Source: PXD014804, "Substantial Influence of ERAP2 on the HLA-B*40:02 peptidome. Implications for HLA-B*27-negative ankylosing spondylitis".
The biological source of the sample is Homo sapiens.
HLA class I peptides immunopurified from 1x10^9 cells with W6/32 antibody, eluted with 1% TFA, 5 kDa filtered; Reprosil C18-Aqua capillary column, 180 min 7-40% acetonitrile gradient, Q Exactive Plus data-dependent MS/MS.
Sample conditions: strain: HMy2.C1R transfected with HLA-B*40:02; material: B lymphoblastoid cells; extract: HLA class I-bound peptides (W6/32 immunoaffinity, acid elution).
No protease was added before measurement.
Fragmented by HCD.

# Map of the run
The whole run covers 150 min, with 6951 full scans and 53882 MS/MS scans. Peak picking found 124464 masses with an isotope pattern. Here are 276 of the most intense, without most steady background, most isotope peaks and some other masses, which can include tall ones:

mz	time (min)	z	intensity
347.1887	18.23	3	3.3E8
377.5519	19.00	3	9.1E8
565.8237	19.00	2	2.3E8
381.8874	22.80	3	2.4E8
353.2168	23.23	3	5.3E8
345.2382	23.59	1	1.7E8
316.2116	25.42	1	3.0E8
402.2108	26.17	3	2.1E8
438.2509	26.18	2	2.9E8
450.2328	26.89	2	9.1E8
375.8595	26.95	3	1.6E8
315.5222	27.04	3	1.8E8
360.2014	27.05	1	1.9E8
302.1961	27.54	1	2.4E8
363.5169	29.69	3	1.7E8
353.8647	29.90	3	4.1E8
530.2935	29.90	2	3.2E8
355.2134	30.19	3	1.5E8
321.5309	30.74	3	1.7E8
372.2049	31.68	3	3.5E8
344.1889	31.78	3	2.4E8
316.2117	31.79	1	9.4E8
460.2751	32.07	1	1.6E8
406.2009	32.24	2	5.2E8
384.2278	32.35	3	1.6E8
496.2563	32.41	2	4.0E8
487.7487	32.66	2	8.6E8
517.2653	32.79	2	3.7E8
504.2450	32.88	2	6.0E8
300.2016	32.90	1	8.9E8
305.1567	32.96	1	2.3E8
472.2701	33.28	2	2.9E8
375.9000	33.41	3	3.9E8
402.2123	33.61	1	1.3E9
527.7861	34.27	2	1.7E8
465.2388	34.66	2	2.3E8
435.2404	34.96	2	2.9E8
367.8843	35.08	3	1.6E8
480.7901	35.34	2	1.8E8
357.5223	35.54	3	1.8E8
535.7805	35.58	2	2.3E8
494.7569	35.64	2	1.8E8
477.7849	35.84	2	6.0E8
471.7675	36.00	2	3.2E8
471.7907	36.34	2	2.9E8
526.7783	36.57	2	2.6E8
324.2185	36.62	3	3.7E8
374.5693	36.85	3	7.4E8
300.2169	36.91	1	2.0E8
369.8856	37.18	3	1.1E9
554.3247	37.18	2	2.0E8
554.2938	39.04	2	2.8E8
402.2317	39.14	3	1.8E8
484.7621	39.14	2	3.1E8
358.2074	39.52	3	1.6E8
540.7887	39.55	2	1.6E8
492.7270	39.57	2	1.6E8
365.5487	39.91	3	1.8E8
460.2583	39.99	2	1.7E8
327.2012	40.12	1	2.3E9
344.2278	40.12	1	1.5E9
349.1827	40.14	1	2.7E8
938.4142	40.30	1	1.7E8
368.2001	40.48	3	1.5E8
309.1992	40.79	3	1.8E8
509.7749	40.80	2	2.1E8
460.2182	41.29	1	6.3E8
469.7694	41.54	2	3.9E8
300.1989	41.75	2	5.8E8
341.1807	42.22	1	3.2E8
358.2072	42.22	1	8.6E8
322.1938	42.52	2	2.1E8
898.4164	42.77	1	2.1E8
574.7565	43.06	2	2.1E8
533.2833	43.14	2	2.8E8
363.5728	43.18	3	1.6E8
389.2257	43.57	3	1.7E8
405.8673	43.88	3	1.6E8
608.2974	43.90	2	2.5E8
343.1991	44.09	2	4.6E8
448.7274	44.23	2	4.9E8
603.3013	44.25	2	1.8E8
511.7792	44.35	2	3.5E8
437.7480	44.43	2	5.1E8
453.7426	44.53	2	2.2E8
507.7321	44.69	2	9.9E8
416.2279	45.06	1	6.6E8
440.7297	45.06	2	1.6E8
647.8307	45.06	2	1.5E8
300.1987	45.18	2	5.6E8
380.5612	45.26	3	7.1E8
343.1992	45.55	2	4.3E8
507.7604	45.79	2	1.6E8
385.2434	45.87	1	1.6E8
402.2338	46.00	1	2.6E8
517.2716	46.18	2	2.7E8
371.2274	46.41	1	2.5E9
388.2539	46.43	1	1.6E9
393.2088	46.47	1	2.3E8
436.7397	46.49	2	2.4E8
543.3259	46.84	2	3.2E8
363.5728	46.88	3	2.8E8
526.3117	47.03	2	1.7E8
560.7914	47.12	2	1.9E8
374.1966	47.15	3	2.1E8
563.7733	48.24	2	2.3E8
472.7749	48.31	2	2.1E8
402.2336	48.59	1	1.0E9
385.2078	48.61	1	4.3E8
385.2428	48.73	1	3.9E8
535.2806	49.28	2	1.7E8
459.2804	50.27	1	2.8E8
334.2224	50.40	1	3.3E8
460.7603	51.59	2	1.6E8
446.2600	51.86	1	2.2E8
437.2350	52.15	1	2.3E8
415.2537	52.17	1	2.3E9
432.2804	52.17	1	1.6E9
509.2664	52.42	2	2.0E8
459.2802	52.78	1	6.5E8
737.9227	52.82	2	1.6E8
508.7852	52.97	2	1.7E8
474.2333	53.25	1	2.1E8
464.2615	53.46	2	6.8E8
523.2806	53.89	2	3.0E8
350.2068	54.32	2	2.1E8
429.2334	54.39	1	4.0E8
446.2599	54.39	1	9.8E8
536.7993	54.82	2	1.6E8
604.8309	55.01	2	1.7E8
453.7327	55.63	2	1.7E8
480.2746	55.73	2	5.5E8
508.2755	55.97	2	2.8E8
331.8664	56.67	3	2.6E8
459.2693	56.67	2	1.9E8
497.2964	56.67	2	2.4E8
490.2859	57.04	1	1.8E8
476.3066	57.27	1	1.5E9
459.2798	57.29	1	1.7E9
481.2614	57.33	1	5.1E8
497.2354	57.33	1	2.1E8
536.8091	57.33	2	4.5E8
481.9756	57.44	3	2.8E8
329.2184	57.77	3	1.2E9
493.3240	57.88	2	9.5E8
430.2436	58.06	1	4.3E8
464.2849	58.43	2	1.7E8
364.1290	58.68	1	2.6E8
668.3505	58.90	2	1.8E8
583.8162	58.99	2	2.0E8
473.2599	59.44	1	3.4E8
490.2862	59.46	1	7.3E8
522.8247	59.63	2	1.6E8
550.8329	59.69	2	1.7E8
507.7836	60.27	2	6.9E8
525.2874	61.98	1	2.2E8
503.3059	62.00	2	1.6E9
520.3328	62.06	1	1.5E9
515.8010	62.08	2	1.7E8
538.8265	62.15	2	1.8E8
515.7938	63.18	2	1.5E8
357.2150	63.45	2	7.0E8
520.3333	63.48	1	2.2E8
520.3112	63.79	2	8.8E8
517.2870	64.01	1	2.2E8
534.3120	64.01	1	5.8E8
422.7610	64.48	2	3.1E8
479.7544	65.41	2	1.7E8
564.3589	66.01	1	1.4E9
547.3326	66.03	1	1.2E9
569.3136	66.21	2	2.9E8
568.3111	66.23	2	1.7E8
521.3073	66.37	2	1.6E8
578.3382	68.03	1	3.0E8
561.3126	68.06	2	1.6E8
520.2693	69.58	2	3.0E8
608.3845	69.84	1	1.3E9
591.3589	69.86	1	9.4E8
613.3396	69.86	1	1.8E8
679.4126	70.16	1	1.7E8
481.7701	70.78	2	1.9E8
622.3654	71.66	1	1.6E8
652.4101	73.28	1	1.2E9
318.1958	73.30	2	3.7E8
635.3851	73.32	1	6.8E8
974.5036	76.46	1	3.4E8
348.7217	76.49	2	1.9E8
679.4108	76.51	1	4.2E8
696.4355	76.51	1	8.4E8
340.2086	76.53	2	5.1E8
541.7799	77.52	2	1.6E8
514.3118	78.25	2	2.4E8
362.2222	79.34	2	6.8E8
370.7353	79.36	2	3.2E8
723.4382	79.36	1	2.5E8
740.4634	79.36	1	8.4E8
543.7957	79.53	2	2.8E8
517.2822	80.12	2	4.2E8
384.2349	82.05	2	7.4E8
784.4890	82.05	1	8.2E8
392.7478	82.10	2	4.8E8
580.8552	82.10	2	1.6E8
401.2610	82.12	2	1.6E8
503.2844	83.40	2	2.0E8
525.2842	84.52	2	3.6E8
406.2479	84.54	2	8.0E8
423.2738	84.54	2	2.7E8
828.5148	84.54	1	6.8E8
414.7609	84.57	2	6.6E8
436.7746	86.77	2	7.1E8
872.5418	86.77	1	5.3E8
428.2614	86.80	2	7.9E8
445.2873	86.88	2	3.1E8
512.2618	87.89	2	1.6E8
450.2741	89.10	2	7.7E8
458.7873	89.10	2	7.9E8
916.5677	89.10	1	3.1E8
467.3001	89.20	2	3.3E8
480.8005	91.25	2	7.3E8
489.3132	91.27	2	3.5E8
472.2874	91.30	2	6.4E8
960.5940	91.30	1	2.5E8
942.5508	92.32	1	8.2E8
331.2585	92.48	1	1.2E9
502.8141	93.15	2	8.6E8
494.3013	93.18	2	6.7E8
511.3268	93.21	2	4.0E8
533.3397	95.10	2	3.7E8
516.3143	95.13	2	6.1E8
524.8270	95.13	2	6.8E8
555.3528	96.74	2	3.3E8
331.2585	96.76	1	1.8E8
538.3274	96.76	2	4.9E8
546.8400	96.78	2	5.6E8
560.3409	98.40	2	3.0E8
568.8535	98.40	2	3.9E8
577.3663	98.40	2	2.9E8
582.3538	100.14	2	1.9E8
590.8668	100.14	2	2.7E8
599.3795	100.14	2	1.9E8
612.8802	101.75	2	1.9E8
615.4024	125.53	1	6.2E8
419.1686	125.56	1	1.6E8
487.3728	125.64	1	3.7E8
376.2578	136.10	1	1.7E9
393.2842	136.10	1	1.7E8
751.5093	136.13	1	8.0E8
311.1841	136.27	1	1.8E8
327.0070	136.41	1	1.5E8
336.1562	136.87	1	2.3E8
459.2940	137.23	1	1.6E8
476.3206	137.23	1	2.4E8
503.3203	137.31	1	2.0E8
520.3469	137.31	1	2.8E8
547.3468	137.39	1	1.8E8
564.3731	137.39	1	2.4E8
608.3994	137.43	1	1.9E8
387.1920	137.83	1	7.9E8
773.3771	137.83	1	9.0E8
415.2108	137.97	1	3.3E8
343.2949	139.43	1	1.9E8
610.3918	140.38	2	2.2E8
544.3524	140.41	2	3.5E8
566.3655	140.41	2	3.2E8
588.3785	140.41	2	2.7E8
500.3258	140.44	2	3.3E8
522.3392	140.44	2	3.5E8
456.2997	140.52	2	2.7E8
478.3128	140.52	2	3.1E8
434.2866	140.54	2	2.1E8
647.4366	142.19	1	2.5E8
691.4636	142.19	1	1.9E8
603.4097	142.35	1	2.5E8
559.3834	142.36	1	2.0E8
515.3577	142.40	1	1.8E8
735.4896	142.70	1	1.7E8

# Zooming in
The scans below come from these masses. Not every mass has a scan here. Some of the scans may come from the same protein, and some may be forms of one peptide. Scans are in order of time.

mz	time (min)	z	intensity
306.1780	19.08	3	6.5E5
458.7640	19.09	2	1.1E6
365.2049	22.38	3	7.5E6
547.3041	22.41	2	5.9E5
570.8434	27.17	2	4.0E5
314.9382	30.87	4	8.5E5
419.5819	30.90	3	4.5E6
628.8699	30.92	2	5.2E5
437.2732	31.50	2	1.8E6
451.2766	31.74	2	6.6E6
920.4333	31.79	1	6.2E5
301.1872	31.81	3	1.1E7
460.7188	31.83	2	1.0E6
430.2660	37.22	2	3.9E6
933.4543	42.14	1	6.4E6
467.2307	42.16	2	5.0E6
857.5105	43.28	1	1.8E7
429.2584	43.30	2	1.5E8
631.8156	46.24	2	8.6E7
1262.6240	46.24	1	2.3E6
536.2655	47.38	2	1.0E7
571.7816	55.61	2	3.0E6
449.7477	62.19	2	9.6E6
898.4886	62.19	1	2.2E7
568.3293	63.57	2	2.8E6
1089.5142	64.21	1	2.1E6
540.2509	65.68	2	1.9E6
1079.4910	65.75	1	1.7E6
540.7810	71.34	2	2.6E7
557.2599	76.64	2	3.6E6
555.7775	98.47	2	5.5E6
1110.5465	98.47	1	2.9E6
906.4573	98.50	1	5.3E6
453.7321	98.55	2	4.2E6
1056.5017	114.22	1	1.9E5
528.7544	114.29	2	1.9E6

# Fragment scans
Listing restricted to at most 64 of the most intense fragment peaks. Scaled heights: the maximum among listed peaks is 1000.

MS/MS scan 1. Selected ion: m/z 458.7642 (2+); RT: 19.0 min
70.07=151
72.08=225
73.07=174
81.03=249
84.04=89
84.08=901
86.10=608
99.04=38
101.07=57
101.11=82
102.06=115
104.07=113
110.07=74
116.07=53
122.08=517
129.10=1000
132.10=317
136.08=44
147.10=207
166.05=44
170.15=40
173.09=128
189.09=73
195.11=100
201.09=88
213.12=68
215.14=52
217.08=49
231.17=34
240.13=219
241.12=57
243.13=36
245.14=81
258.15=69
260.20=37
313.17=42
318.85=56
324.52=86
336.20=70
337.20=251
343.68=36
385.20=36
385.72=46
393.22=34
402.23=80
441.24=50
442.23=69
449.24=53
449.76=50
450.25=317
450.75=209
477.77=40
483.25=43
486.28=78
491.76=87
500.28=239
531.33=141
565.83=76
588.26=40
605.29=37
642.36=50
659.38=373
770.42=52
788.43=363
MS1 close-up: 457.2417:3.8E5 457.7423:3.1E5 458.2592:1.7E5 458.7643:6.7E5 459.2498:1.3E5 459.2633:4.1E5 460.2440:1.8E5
What each peak is:
84.08 immonium K-17
86.10 immonium L/I
659.38 y6
788.43 y7
132.10 y1
450.25 precursor-17(2+)
72.08 immonium V
240.13 b2-18
531.33 y5
102.06 immonium E
84.04 immonium E-18
101.11 a1
258.15 b2
101.07 immonium Q
241.12 b2-17
770.42 y7-18
449.76 precursor-18(2+)
642.36 y6-17
385.72 y7-18(2+)
343.68 b6(2+)
231.17 y2
393.22 b7(2+)
ID: KEQGSRVL
ID confidence: high
Protein: SWI/SNF-related matrix-associated actin-dependent regulator of chromatin subfamily A member 5 (SMARCA5, O60264) (or a close relative)

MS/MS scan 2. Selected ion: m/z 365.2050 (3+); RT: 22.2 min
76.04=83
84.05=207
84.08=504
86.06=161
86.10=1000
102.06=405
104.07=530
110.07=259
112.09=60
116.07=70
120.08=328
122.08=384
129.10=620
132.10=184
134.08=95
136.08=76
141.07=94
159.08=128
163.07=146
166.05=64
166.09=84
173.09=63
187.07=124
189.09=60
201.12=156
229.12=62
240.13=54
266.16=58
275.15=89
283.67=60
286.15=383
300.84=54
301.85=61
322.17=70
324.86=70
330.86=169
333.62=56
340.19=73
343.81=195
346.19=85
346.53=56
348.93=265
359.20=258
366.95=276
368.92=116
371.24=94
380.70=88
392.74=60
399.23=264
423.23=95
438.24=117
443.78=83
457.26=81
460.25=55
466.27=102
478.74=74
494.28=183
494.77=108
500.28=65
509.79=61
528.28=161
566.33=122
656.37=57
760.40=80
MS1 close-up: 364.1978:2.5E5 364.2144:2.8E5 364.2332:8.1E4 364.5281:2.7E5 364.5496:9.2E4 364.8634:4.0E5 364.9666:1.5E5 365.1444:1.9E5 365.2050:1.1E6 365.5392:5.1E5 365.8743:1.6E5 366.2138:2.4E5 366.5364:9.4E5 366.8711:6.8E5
What each peak is:
86.10 immonium L/I
84.08 immonium K-17
102.06 immonium E
286.15 b2
120.08 immonium F
399.23 b3
359.20 precursor-18(3+)
84.05 immonium E-18
528.28 b4
163.07 y2
566.33 y5
438.24 y4
466.27 b7(2+)
371.24 a3
275.15 y5-17(2+)
76.04 y1
457.26 b7-18(2+)
500.28 a4
509.79 b8(2+)
392.74 b6(2+)
112.09 immonium R-17
283.67 y5(2+)
656.37 b5
460.25 y8-18(2+)
ID: RELEKKFSG
ID confidence: high
Protein: Small ribosomal subunit protein eS7 (RPS7, P62081)

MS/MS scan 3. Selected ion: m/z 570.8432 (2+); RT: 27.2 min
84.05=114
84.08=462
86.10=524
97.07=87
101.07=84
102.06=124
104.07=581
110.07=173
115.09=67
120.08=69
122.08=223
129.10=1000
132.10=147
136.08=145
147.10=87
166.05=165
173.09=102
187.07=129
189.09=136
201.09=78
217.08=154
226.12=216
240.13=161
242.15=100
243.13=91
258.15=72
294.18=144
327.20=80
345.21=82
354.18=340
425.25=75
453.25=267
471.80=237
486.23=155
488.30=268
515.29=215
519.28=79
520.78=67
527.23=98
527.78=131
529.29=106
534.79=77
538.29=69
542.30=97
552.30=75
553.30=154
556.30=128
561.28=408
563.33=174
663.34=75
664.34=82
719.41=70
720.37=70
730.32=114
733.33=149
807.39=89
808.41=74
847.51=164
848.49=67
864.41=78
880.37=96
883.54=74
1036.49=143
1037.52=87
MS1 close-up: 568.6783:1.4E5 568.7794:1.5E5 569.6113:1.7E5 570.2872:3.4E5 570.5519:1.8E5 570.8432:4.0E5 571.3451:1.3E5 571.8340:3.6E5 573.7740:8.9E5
What each peak is:
84.08 immonium K-17
488.30 b8(2+)
847.51 b7
240.13 b2-18
294.18 y2
102.06 immonium E
84.05 immonium E-18
883.54 y7
258.15 b2
719.41 b6
120.08 immonium F
ID: KEKSVFKKF
ID confidence: fairly high
Protein: SWI/SNF-related matrix-associated actin-dependent regulator of chromatin subfamily A member 5 (SMARCA5, O60264) (or a close relative)

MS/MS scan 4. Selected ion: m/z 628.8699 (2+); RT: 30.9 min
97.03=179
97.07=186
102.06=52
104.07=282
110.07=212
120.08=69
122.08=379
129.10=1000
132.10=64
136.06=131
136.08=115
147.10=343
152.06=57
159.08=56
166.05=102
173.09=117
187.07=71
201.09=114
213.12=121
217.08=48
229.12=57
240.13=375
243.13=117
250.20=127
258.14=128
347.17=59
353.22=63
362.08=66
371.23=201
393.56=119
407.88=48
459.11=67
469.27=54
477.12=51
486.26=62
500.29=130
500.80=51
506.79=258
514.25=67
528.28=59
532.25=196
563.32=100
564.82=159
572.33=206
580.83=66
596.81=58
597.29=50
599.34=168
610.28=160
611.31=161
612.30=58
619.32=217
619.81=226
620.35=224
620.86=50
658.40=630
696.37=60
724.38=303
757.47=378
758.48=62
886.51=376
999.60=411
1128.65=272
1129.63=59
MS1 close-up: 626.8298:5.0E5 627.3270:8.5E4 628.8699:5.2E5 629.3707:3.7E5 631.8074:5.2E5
What each peak is:
658.40 y7
999.60 y10
757.47 y8
886.51 y9
240.13 b2-18
1128.65 y11
371.23 b3
599.34 b5
564.82 y11(2+)
258.14 b2
563.32 b11(2+)
132.10 y1
353.22 b3-18
102.06 immonium E
ID: KEIEVGGGRKAI
ID confidence: high
Protein: Small ribosomal subunit protein eS7 (RPS7, P62081)

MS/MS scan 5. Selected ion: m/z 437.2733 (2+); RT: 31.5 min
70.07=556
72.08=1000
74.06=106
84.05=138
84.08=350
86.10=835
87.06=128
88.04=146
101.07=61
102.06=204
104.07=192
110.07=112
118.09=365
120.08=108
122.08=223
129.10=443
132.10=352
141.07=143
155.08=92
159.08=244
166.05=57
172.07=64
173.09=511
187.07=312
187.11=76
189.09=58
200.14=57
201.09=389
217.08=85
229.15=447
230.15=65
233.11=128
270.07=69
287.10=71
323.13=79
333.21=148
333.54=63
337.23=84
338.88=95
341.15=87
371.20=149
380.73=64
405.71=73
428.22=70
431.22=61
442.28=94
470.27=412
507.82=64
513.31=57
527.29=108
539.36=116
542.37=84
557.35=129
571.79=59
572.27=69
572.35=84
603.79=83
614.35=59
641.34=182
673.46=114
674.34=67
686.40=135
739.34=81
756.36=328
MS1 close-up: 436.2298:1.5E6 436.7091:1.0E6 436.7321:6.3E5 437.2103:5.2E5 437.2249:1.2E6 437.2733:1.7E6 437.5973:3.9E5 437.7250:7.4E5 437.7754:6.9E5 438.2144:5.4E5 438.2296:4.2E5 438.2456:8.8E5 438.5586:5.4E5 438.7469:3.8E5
What each peak is:
86.10 immonium L/I
173.09 a2
229.15 y4-17(2+)
201.09 b2
132.10 y1
84.08 immonium K-17
102.06 immonium E
84.05 immonium E-18
673.46 y6
74.06 immonium T
337.23 y6(2+)
614.35 b6
513.31 b5
ID: AEAKITKL
ID confidence: low
Could also be: AKELATKL [very low]
Protein: Zinc finger C3H1 domain-containing protein (ZFC3H1, O60293), if the peptide is right

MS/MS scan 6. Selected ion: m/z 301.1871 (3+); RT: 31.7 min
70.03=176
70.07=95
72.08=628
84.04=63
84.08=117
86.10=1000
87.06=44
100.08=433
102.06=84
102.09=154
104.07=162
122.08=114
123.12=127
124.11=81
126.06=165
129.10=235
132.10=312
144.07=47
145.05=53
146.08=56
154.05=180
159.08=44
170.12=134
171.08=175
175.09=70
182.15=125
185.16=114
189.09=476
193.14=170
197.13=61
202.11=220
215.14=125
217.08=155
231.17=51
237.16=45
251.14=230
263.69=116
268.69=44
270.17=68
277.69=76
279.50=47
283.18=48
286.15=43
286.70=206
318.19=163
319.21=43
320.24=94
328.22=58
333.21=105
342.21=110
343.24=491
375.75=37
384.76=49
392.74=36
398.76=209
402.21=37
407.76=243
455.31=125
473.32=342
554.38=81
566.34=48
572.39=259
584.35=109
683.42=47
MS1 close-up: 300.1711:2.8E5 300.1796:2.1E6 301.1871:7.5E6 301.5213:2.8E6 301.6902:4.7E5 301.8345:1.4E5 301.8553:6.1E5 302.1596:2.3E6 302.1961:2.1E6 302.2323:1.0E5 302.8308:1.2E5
What each peak is:
86.10 immonium L/I
72.08 immonium V
343.24 y6(2+)
189.09 a2
473.32 y4
132.10 y1
572.39 y5
407.76 y7(2+)
398.76 y7-18(2+)
286.70 y5(2+)
217.08 b2
455.31 y4-18
84.08 immonium K-17
102.06 immonium E
84.04 immonium E-18
237.16 y4(2+)
ID: SEIVGKRI
ID confidence: high
Protein: Small ribosomal subunit protein eS7 (RPS7, P62081)

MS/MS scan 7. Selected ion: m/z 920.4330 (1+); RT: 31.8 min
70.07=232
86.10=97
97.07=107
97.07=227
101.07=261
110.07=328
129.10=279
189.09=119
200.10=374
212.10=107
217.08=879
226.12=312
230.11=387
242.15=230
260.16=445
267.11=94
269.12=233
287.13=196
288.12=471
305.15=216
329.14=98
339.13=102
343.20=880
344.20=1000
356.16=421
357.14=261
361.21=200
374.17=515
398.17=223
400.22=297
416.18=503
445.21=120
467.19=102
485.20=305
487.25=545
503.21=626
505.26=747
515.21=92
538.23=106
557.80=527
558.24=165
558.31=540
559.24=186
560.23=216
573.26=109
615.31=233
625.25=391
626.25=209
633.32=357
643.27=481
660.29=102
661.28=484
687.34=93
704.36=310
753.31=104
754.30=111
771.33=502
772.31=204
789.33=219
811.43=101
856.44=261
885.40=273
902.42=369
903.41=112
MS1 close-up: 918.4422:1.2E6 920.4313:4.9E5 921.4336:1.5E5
What each peak is:
343.20 y3-18
217.08 b2
505.26 y5
503.21 b5
487.25 y5-18
374.17 internal-QSGT
416.18 b4
771.33 b8-18
661.28 b7
643.27 b7-18
288.12 b3
260.16 y2
230.11 internal-TQ
200.10 internal-AQ
902.42 precursor-18
633.32 y6
704.36 y7
485.20 b5-18
400.22 y4-18
101.07 immonium Q
269.12 internal-AQS-18
615.31 y6-18
242.15 y2-18
398.17 b4-18
789.33 b8
560.23 b6
772.31 b8-17
361.21 y3
287.13 internal-AQS
189.09 a2
903.41 precursor-17
212.10 internal-TQ-18
329.14 internal-EAQ
86.10 immonium L/I
ID: SEAQSGTQL
ID confidence: high
Protein: Cleavage and polyadenylation specificity factor subunit 1 (CPSF1, Q10570)

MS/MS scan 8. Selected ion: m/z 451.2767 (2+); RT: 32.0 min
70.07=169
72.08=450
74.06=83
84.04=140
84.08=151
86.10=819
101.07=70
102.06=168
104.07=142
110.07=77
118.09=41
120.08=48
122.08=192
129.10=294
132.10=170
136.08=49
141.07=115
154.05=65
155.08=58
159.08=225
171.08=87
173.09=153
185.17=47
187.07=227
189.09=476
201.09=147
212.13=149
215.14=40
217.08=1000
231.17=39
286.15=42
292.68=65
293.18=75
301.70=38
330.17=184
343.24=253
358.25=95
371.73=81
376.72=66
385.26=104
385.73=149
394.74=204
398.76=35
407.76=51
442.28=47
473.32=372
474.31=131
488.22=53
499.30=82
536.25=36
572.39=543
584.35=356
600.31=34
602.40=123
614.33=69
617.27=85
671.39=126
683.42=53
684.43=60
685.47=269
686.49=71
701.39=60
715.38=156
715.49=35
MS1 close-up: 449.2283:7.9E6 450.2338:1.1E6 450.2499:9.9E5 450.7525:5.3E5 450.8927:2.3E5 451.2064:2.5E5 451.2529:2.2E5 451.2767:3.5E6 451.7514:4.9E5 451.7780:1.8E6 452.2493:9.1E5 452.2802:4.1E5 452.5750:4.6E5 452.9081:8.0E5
The same neutral mass as scan 6, at another charge and at about the same time. Shared peaks include scan 6's b2, y1, y4, y5, y6(2+) and y7(2+).
What each peak is:
217.08 b2
86.10 immonium L/I
572.39 y5
189.09 a2
72.08 immonium V
473.32 y4
685.47 y6
343.24 y6(2+)
330.17 b3
132.10 y1
102.06 immonium E
84.08 immonium K-17
385.73 b7(2+)
84.04 immonium E-18
376.72 b7-18(2+)
407.76 y7(2+)
442.28 precursor-18(2+)
398.76 y7-18(2+)
ID: SEIVGKRI
ID confidence: high
Protein: Small ribosomal subunit protein eS7 (RPS7, P62081)

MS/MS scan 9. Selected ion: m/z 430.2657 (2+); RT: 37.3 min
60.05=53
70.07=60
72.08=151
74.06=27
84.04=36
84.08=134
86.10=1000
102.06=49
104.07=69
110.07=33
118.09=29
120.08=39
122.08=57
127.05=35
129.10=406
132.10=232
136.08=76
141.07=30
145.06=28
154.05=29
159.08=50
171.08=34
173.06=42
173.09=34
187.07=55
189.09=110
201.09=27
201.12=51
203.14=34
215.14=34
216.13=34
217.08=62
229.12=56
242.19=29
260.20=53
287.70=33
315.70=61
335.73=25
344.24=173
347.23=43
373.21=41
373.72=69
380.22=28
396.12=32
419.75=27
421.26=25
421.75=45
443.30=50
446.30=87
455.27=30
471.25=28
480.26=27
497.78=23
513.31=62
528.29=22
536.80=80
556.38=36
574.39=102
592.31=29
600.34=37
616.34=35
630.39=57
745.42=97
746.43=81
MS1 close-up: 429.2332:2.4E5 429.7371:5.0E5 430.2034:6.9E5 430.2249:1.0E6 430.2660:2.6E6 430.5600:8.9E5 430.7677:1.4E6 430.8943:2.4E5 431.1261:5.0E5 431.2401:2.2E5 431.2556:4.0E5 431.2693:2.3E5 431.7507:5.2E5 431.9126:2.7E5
What each peak is:
86.10 immonium L/I
132.10 y1
344.24 y6(2+)
72.08 immonium V
84.08 immonium K-17
574.39 y5
446.30 y4
513.31 b5
229.12 internal-DI
260.20 y2
60.05 immonium S
201.12 internal-DI-28
443.30 internal-KVSK
421.75 precursor-17(2+)
347.23 y3
173.06 b2
600.34 b6
556.38 y5-18
216.13 internal-SK
215.14 y4-17(2+)
287.70 y5(2+)
242.19 y2-18
145.06 a2
421.26 precursor-18(2+)
335.73 y6-17(2+)
ID: GDIKVSKL
ID confidence: high
Protein: Interleukin-12 receptor subunit beta-1 (IL12RB1, P42701)

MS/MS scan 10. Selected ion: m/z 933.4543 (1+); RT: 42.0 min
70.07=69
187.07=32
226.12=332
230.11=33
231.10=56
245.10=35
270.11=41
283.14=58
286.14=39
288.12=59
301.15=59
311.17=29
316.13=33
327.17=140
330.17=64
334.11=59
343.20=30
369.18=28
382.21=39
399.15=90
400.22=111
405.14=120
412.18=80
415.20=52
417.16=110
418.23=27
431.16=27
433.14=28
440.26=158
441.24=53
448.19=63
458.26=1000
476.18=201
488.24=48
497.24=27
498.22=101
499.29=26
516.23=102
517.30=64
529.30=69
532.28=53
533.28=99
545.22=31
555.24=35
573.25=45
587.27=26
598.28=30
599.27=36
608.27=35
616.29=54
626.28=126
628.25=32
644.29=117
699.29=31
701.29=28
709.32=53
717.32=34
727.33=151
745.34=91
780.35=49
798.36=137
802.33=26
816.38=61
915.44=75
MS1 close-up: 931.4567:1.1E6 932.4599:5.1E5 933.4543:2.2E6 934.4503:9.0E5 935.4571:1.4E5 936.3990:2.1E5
What each peak is:
727.33 b8-18
798.36 b9-18
626.28 b7-18
644.29 b7
400.22 y5-18
417.16 b4
516.23 b5
498.22 b5-18
745.34 b8
915.44 precursor-18
330.17 internal-TEV
517.30 y6
816.38 b9
301.15 internal-GATA
288.12 b3
616.29 a7
573.25 b6
286.14 internal-EVG
555.24 b6-18
230.11 internal-GAT
187.07 b2
343.20 y4-18
418.23 y5
499.29 y6-18
ID: GETEVGATAV
ID confidence: high
Protein: Cytoplasmic dynein 2 intermediate chain 2 (DYNC2I2, Q96EX3)

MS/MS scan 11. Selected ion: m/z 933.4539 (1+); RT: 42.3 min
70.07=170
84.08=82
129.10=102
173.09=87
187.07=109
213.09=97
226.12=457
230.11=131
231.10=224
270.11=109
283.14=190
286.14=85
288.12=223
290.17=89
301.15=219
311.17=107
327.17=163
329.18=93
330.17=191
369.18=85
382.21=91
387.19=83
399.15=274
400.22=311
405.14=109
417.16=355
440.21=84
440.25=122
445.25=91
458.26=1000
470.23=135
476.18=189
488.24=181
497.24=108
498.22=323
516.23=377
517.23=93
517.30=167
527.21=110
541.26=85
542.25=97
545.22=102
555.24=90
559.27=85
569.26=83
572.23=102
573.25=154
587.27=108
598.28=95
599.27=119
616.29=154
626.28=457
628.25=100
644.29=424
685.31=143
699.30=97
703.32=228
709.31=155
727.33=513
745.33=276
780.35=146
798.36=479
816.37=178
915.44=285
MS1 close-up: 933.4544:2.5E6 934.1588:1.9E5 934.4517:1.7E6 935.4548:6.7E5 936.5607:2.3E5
Same precursor as scan 10 and at about the same time. Shared peaks include scan 10's b3, b4, b5, b6, b7, b8, b9 and y6.
What each peak is:
727.33 b8-18
798.36 b9-18
626.28 b7-18
644.29 b7
516.23 b5
417.16 b4
498.22 b5-18
400.22 y5-18
915.44 precursor-18
745.33 b8
231.10 internal-ET
288.12 b3
301.15 internal-GATA
330.17 internal-TEV
816.37 b9
517.30 y6
573.25 b6
616.29 a7
230.11 internal-GAT
187.07 b2
213.09 internal-ET-18
329.18 internal-VGAT
555.24 b6-18
290.17 y3
173.09 internal-AT
286.14 internal-EVG
387.19 internal-TEVG
ID: GETEVGATAV
ID confidence: high
Protein: Cytoplasmic dynein 2 intermediate chain 2 (DYNC2I2, Q96EX3)

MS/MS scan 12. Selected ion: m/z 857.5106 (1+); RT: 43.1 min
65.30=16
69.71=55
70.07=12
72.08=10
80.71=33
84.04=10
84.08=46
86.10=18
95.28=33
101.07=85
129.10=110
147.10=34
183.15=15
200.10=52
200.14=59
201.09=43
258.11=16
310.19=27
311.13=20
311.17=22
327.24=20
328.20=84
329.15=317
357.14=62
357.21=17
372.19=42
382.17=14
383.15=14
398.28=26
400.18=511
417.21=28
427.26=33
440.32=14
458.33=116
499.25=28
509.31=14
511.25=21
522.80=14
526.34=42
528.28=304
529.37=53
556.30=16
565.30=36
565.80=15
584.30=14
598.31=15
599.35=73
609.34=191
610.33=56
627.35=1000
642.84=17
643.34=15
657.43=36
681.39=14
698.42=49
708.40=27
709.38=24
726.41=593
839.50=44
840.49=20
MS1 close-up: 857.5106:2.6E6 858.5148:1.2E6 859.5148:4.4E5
What each peak is:
627.35 b6
726.41 b7
400.18 b4
329.15 b3
528.28 b5
609.34 b6-18
458.33 y4
101.07 immonium Q
328.20 internal-QAK
599.35 a6
200.14 internal-AK
529.37 y5
200.10 internal-QA
698.42 a7
84.08 immonium K-17
839.50 precursor-18
201.09 b2
372.19 a4
657.43 y6
427.26 internal-QAKV
708.40 b7-18
398.28 internal-AKVV
511.25 b5-17
840.49 precursor-17
327.24 internal-KVV
86.10 immonium L/I
258.11 internal-EQ
383.15 b4-17
382.17 b4-18
440.32 y4-18
72.08 immonium V
84.04 immonium E-18
ID: AEQAKVVL
ID confidence: high
Protein: Protein C10 (C12orf57, Q99622)

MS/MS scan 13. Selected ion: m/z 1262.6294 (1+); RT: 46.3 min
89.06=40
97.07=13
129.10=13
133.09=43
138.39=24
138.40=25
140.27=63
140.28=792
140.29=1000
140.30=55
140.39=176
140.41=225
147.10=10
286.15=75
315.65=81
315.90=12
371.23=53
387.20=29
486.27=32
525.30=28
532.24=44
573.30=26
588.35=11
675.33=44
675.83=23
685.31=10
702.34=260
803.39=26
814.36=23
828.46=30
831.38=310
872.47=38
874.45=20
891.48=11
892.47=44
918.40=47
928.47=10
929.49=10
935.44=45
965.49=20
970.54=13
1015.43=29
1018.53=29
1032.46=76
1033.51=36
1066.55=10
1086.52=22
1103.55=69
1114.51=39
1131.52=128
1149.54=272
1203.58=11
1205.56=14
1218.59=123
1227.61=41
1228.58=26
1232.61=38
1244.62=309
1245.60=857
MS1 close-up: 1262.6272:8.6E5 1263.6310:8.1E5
What each peak is:
1245.60 precursor-17
831.38 b7
1244.62 precursor-18
702.34 b6
1131.52 b10
1032.46 b9
286.15 b2
918.40 b8
1114.51 b10-17
486.27 b4
1015.43 b9-17
387.20 b3
803.39 a7
573.30 b5
814.36 b7-17
685.31 b6-17
ID: RETVSEESNVL
ID confidence: high
Protein: Elongation factor 2 (EEF2, P13639)

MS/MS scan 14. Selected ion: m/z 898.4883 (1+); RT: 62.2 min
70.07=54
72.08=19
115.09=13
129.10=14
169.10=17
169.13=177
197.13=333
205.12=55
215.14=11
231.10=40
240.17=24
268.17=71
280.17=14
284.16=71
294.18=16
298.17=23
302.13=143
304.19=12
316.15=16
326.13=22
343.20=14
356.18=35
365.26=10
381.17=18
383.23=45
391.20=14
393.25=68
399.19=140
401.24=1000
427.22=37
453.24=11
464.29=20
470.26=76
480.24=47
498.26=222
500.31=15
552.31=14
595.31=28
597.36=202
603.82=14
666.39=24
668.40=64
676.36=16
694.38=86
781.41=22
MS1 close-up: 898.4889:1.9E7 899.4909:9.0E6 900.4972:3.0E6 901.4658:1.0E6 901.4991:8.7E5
What each peak is:
401.24 y4
197.13 internal-PV
498.26 b5
597.36 y6
169.13 internal-PV-28
302.13 b3
399.19 b4
694.38 b7
470.26 a5
284.16 internal-PVS
268.17 internal-APV
393.25 internal-PVPV
668.40 y7
205.12 y2
70.07 immonium P
480.24 b5-18
383.23 y4-18
231.10 b2
595.31 b6
666.39 a7
781.41 b8
72.08 immonium V
381.17 b4-18
169.10 internal-AP
294.18 internal-PVP
676.36 b7-18
500.31 y5
304.19 y3
ID: TEAPVPVSV
ID confidence: high
Protein: Cytoplasmic dynein 2 intermediate chain 2 (DYNC2I2, Q96EX3)

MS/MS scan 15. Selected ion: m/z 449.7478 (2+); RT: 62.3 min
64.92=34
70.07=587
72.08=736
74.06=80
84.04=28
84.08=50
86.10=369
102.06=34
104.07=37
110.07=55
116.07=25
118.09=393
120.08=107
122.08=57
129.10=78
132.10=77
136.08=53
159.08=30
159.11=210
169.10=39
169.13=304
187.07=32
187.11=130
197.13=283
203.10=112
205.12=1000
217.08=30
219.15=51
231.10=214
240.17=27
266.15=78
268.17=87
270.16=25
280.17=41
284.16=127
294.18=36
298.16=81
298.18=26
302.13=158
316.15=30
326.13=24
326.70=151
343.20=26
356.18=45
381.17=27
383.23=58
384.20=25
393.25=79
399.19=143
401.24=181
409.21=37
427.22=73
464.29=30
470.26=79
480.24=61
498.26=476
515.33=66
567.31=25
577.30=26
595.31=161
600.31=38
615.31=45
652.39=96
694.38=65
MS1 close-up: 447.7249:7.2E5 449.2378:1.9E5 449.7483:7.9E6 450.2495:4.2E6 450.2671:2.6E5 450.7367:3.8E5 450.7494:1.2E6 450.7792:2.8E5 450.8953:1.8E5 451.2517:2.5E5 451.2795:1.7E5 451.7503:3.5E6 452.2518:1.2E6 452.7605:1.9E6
Same neutral mass as scan 14, at another charge and at about the same time. Shared peaks include scan 14's b2, b3, b4, b5, b6, b7, y2 and y4.
What each peak is:
205.12 y2
72.08 immonium V
70.07 immonium P
498.26 b5
118.09 y1
169.13 internal-PV-28
197.13 internal-PV
231.10 b2
401.24 y4
595.31 b6
302.13 b3
399.19 b4
187.11 y2-18
284.16 internal-PVS
203.10 a2
268.17 internal-APV
74.06 a1
393.25 internal-PVPV
470.26 a5
266.15 internal-PVS-18
694.38 b7
383.23 y4-18
169.10 internal-AP
294.18 internal-PVP
102.06 immonium E
84.04 immonium E-18
381.17 b4-18
577.30 b6-18
ID: TEAPVPVSV
ID confidence: high
Protein: Cytoplasmic dynein 2 intermediate chain 2 (DYNC2I2, Q96EX3)

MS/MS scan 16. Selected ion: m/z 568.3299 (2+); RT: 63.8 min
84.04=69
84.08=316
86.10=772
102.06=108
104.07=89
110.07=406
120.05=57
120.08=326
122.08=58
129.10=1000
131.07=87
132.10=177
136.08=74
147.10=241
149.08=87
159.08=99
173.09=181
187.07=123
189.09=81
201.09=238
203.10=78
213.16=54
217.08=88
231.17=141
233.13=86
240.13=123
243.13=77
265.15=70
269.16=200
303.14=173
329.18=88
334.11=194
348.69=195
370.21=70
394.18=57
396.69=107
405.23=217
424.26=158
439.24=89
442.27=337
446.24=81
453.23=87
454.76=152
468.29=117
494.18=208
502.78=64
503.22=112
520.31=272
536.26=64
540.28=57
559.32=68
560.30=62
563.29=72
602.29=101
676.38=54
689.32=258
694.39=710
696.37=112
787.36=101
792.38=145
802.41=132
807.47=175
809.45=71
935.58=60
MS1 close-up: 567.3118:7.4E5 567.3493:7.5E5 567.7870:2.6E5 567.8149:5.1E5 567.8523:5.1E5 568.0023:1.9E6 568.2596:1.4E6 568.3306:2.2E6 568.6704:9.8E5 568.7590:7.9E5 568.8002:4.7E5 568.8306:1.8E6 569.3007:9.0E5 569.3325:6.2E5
What each peak is:
86.10 immonium L/I
694.39 y6
110.07 immonium H
442.27 b4
84.08 immonium K-17
201.09 b2
269.16 y2
173.09 a2
132.10 y1
807.47 y7
424.26 b4-18
468.29 y8(2+)
102.06 immonium E
329.18 b3
563.29 internal-PNLTH
370.21 y3
84.04 immonium E-18
559.32 precursor-18(2+)
502.78 b9(2+)
676.38 y6-18
ID: AEKLPNLTHL
ID confidence: high
Protein: Acidic leucine-rich nuclear phosphoprotein 32 family member B (ANP32B, Q92688)
Probable second peptide in the scan: GEM(+15.99)LSVAEHF (2+), giving b2 187.07, y2 303.14, b3 334.11, y5 602.29, y6 689.32, y7 802.41

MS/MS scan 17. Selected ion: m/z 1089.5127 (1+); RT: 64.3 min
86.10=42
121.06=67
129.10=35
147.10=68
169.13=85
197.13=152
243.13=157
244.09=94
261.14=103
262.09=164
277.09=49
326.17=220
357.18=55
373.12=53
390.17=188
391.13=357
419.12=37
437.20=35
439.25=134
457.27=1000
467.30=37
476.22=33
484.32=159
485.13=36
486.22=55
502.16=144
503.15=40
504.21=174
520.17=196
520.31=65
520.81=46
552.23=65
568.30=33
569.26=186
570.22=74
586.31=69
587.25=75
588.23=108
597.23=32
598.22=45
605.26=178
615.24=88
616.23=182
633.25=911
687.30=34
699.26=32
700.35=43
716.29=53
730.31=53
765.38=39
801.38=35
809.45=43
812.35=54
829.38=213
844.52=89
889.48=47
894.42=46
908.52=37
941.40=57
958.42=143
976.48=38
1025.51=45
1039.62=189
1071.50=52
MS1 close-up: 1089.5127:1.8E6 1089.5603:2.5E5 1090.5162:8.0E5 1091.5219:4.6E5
What each peak is:
326.17 b3-64
829.38 y7-18
390.17 b3
504.21 b4
243.13 b2
958.42 b8
586.31 y5
941.40 b8-17
716.29 b6
1071.50 precursor-18
894.42 b8-64
1025.51 precursor-64
700.35 y6
86.10 immonium L/I
568.30 y5-18
476.22 a4
699.26 b6-17
ID: LEM(+15.99)NDPELL
ID confidence: medium
Could also be: LEM(+15.99)NDPLEL [very low]
Protein: Ribosome-releasing factor 2, mitochondrial (GFM2, Q969S9), if the peptide is right

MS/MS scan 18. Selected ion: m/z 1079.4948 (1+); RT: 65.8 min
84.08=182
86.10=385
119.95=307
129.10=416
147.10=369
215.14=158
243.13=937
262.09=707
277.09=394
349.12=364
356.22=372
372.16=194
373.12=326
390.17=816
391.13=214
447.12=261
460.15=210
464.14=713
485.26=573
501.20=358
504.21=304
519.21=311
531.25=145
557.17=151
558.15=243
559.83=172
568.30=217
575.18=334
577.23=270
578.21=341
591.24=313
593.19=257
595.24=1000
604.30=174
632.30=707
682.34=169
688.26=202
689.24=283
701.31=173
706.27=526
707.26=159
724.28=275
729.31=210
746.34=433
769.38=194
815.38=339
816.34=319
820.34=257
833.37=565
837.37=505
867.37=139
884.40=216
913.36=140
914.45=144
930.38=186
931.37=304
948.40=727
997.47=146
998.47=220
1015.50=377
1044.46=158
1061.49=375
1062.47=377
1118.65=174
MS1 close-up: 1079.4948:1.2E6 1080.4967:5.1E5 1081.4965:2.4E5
What each peak is:
595.24 y5
243.13 b2
390.17 internal-LEM(+15.99)
948.40 b8
464.14 internal-M(+15.99)NSD
262.09 internal-M(+15.99)N
632.30 b5
485.26 b4
833.37 b7
706.27 y6-18
837.37 y7
746.34 b6
277.09 internal-EM(+15.99)
86.10 immonium L/I
1015.50 precursor-64
1062.47 precursor-17
1061.49 precursor-18
356.22 b3
349.12 internal-M(+15.99)NS
578.21 y5-17
373.12 internal-EM(+15.99)N-18
816.34 b7-17
519.21 internal-ELEM(+15.99)
504.21 internal-LEM(+15.99)N
931.37 b8-17
724.28 y6
577.23 y5-18
820.34 y7-17
568.30 b5-64
884.40 b8-64
391.13 internal-EM(+15.99)N
729.31 b6-17
372.16 internal-LEM(+15.99)-18
769.38 b7-64
930.38 b8-18
604.30 a5
682.34 b6-64
707.26 y6-17
215.14 a2
ID: LELEM(+15.99)NSDL
ID confidence: high
Protein: Small ribosomal subunit protein eS7 (RPS7, P62081)

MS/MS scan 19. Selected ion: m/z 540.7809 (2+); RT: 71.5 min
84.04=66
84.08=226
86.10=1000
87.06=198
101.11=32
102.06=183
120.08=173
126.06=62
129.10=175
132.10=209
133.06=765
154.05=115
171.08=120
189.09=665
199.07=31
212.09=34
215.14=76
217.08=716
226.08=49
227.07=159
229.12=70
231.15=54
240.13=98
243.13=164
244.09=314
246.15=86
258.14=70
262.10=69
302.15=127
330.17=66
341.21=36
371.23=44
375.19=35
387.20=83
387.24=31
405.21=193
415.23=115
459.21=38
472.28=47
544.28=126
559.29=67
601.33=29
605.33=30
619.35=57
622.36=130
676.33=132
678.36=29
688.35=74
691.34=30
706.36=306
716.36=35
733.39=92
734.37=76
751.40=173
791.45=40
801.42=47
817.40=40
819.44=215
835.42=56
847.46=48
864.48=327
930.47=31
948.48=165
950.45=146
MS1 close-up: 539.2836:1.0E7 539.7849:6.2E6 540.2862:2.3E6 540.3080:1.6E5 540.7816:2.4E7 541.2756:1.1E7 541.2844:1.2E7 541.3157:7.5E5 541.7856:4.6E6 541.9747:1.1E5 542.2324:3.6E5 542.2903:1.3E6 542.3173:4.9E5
What each peak is:
86.10 immonium L/I
217.08 b2
189.09 a2
864.48 y7
84.08 immonium K-17
132.10 y1
87.06 immonium N
102.06 immonium E
120.08 immonium F
751.40 y6
243.13 internal-EL
622.36 y5
733.39 y6-18
246.15 y2
215.14 internal-EL-28
734.37 y6-17
688.35 b6
229.12 y2-17
84.04 immonium E-18
330.17 b3
835.42 b7
847.46 y7-17
472.28 internal-LEKT
371.23 internal-LEK
817.40 b7-18
459.21 b4
101.11 immonium K
199.07 b2-18
605.33 y5-17
ID: SELEKTFNL
ID confidence: high
Protein: Nuclear body protein SP140-like protein (SP140L, Q9H930) (or a close relative)
Probable second peptide in the scan: KEFPGFLEN (2+), giving y1 133.06, b2 258.14, y3 375.19, b3 405.21, b5 559.29, y6 676.33, b6 706.36, b7 819.44, b8 948.48

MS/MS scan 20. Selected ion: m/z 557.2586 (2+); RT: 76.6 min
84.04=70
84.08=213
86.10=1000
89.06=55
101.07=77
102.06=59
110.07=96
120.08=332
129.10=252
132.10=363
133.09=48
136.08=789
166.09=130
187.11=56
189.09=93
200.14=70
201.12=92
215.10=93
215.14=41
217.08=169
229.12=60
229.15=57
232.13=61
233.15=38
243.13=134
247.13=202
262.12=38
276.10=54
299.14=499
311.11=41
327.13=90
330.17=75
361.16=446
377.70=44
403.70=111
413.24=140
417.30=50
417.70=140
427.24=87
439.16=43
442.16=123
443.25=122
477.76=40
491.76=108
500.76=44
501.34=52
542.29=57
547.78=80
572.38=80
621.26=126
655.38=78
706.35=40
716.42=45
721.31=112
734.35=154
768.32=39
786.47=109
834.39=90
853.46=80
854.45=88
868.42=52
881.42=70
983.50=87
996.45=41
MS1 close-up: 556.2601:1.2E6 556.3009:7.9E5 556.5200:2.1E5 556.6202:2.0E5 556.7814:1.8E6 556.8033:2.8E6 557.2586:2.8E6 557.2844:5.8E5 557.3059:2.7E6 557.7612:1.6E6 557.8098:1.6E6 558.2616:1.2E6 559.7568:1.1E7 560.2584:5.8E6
What each peak is:
86.10 immonium L/I
136.08 immonium Y
132.10 y1
247.13 y2
217.08 b2
189.09 a2
101.07 immonium Q
330.17 b3
84.04 immonium E-18
229.12 y2-18
102.06 immonium E
439.16 internal-YM(+15.99)Q
ID: SELYM(+15.99)QVDL
ID confidence: high
Protein: Protein UXT (UXT, Q9UBK9)

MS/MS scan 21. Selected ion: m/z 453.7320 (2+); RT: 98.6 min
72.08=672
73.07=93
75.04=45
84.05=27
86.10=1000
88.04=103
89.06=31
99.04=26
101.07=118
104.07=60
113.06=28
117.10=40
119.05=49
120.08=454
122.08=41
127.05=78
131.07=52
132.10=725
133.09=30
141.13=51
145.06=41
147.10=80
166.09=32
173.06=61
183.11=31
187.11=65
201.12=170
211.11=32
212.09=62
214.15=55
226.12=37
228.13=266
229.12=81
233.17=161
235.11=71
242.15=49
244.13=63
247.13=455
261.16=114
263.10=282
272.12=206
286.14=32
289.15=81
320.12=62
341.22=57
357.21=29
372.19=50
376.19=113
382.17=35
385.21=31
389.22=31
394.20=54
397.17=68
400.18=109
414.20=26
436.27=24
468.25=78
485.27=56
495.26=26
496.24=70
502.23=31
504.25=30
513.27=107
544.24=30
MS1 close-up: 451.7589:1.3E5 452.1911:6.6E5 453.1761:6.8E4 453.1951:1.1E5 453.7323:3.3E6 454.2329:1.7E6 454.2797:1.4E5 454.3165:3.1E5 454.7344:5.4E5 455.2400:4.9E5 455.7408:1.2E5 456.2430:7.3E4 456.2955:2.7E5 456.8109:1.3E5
What each peak is:
86.10 immonium L/I
132.10 y1
72.08 immonium V
247.13 y2
120.08 immonium F
263.10 internal-FD
228.13 internal-VQ
272.12 b3
233.17 internal-LF-28
101.07 immonium Q
261.16 internal-LF
376.19 y3-18
400.18 b4
513.27 b5
88.04 immonium D
229.12 y2-18
235.11 internal-FD-28
496.24 b5-17
244.13 a3
173.06 b2
341.22 internal-VQL
485.27 a5
214.15 internal-QL-28
394.20 y3
372.19 a4
242.15 internal-QL
145.06 a2
382.17 b4-18
389.22 internal-QLF
504.25 internal-QLFD
84.05 immonium Q-17
495.26 b5-18
ID: GDVQLFDL
ID confidence: fairly high
Protein: Cytoplasmic dynein 2 intermediate chain 2 (DYNC2I2, Q96EX3)

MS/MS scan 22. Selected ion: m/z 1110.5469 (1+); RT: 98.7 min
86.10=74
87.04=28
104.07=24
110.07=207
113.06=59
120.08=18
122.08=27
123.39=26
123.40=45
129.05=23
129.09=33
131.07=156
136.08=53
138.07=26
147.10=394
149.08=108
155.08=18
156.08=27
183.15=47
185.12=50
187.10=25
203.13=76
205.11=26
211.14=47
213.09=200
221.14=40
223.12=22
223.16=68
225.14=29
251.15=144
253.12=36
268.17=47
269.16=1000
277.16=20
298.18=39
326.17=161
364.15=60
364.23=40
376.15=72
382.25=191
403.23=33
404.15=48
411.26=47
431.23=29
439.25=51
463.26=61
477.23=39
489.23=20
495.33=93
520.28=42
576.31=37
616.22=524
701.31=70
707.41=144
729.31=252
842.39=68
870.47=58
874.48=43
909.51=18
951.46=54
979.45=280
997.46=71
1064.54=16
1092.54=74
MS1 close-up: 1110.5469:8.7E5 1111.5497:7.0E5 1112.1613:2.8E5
What each peak is:
269.16 y2
616.22 b5
979.45 b8
729.31 b6
110.07 immonium H
213.09 a2
382.25 y3
326.17 internal-PDL
707.41 y6
251.15 y2-18
495.33 y4
1092.54 precursor-18
86.10 immonium L/I
376.15 a3
701.31 a6
842.39 b7
870.47 y7
951.46 a8
136.08 immonium Y
439.25 internal-PDLI
404.15 b3
364.23 y3-18
576.31 internal-PDLIH
489.23 internal-YPDL
ID: (-17.03)-QEYPDLIHI
ID confidence: high
Protein: Nuclear body protein SP140-like protein (SP140L, Q9H930) (or a close relative)

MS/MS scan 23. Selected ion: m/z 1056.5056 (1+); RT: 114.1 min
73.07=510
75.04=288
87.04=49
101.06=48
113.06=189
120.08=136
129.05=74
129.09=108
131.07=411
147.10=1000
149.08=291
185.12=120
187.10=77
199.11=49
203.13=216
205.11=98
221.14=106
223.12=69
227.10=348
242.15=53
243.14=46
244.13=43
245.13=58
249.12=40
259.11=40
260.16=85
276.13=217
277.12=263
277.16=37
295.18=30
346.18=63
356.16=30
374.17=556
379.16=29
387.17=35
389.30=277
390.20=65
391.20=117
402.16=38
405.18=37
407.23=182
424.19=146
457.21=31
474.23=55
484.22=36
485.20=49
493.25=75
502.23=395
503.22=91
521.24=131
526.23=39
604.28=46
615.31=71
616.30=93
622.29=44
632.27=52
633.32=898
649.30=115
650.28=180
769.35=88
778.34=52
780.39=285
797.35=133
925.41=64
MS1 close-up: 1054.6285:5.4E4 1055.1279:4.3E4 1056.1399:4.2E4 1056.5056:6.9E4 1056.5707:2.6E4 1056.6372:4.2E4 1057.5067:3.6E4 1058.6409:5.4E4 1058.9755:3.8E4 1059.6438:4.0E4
What each peak is:
633.32 y5
374.17 internal-EFP
502.23 internal-PEFQ
780.39 y6
277.12 b2
407.23 y3
650.28 b5
424.19 b3
120.08 immonium F
797.35 b6
521.24 b4
616.30 y5-17
769.35 a6
260.16 y2
493.25 a4
615.31 y5-18
925.41 b7
242.15 y2-18
632.27 b5-18
622.29 a5
249.12 a2
405.18 internal-EFQ
387.17 internal-EFQ-18
356.16 internal-EFP-18
ID: FEFPEFQL
ID confidence: high
Protein: Small ribosomal subunit protein eS7 (RPS7, P62081)

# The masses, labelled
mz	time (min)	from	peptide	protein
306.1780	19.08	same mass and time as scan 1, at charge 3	KEQGSRVL	SMARCA5 (or a close relative)
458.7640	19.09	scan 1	KEQGSRVL	SMARCA5 (or a close relative)
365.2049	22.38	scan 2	RELEKKFSG	RPS7
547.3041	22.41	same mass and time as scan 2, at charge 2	RELEKKFSG	RPS7
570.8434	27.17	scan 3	KEKSVFKKF	SMARCA5 (or a close relative)
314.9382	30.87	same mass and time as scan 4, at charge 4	KEIEVGGGRKAI	RPS7
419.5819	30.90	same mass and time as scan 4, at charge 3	KEIEVGGGRKAI	RPS7
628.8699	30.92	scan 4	KEIEVGGGRKAI	RPS7
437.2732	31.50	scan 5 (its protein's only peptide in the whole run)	AEAKITKL (uncertain)	ZFC3H1, if the peptide is right (rests on one peptide)
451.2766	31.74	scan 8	SEIVGKRI	RPS7
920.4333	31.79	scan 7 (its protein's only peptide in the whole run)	SEAQSGTQL	CPSF1 (rests on one peptide)
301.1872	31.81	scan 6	SEIVGKRI	RPS7
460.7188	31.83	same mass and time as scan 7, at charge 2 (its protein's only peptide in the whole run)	SEAQSGTQL	CPSF1 (rests on one peptide)
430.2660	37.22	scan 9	GDIKVSKL	IL12RB1
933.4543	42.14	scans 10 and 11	GETEVGATAV	DYNC2I2
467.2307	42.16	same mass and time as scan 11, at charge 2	GETEVGATAV	DYNC2I2
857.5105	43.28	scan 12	AEQAKVVL	C12orf57
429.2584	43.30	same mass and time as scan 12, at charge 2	AEQAKVVL	C12orf57
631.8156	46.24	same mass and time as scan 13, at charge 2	RETVSEESNVL	EEF2
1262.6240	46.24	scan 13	RETVSEESNVL	EEF2
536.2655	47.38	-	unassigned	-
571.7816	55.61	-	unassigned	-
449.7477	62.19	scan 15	TEAPVPVSV	DYNC2I2
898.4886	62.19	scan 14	TEAPVPVSV	DYNC2I2
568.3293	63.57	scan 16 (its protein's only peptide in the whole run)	AEKLPNLTHL	ANP32B (rests on one peptide)
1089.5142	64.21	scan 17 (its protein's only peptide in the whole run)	LEM(+15.99)NDPELL (uncertain)	GFM2, if the peptide is right (rests on one peptide)
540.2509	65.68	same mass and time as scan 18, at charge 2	LELEM(+15.99)NSDL	RPS7
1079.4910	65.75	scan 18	LELEM(+15.99)NSDL	RPS7
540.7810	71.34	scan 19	SELEKTFNL	SP140L (or a close relative)
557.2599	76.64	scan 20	SELYM(+15.99)QVDL	UXT
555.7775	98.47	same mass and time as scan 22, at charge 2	(-17.03)-QEYPDLIHI	SP140L (or a close relative)
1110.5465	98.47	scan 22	(-17.03)-QEYPDLIHI	SP140L (or a close relative)
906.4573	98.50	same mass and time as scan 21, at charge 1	GDVQLFDL	DYNC2I2
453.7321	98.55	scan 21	GDVQLFDL	DYNC2I2
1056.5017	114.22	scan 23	FEFPEFQL	RPS7
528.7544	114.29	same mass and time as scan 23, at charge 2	FEFPEFQL	RPS7

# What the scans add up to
- Scans 1 and 3: 2 peptides of SWI/SNF-related matrix-associated actin-dependent regulator of chromatin subfamily A member 5 (SMARCA5, O60264). These scans cover residues 292-300 and 496-503 of its 1052 residues. Each could also come from a close relative.
- Scans 2, 4, 6, 8, 18 and 23: 5 peptides of Small ribosomal subunit protein eS7 (RPS7, P62081). These scans cover residues 28-36, 49-60, 81-89, 137-144 and 187-194 of its 194 residues.
- Scans 10, 11, 14, 15 and 21: 3 peptides of Cytoplasmic dynein 2 intermediate chain 2 (DYNC2I2, Q96EX3). These scans cover residues 89-97, 331-340 and 458-465 of its 536 residues.
- Scans 19 and 22: 2 peptides of Nuclear body protein SP140-like protein (SP140L, Q9H930). These scans cover residues 111-119 and 132-140 of its 580 residues. Each could also come from a close relative.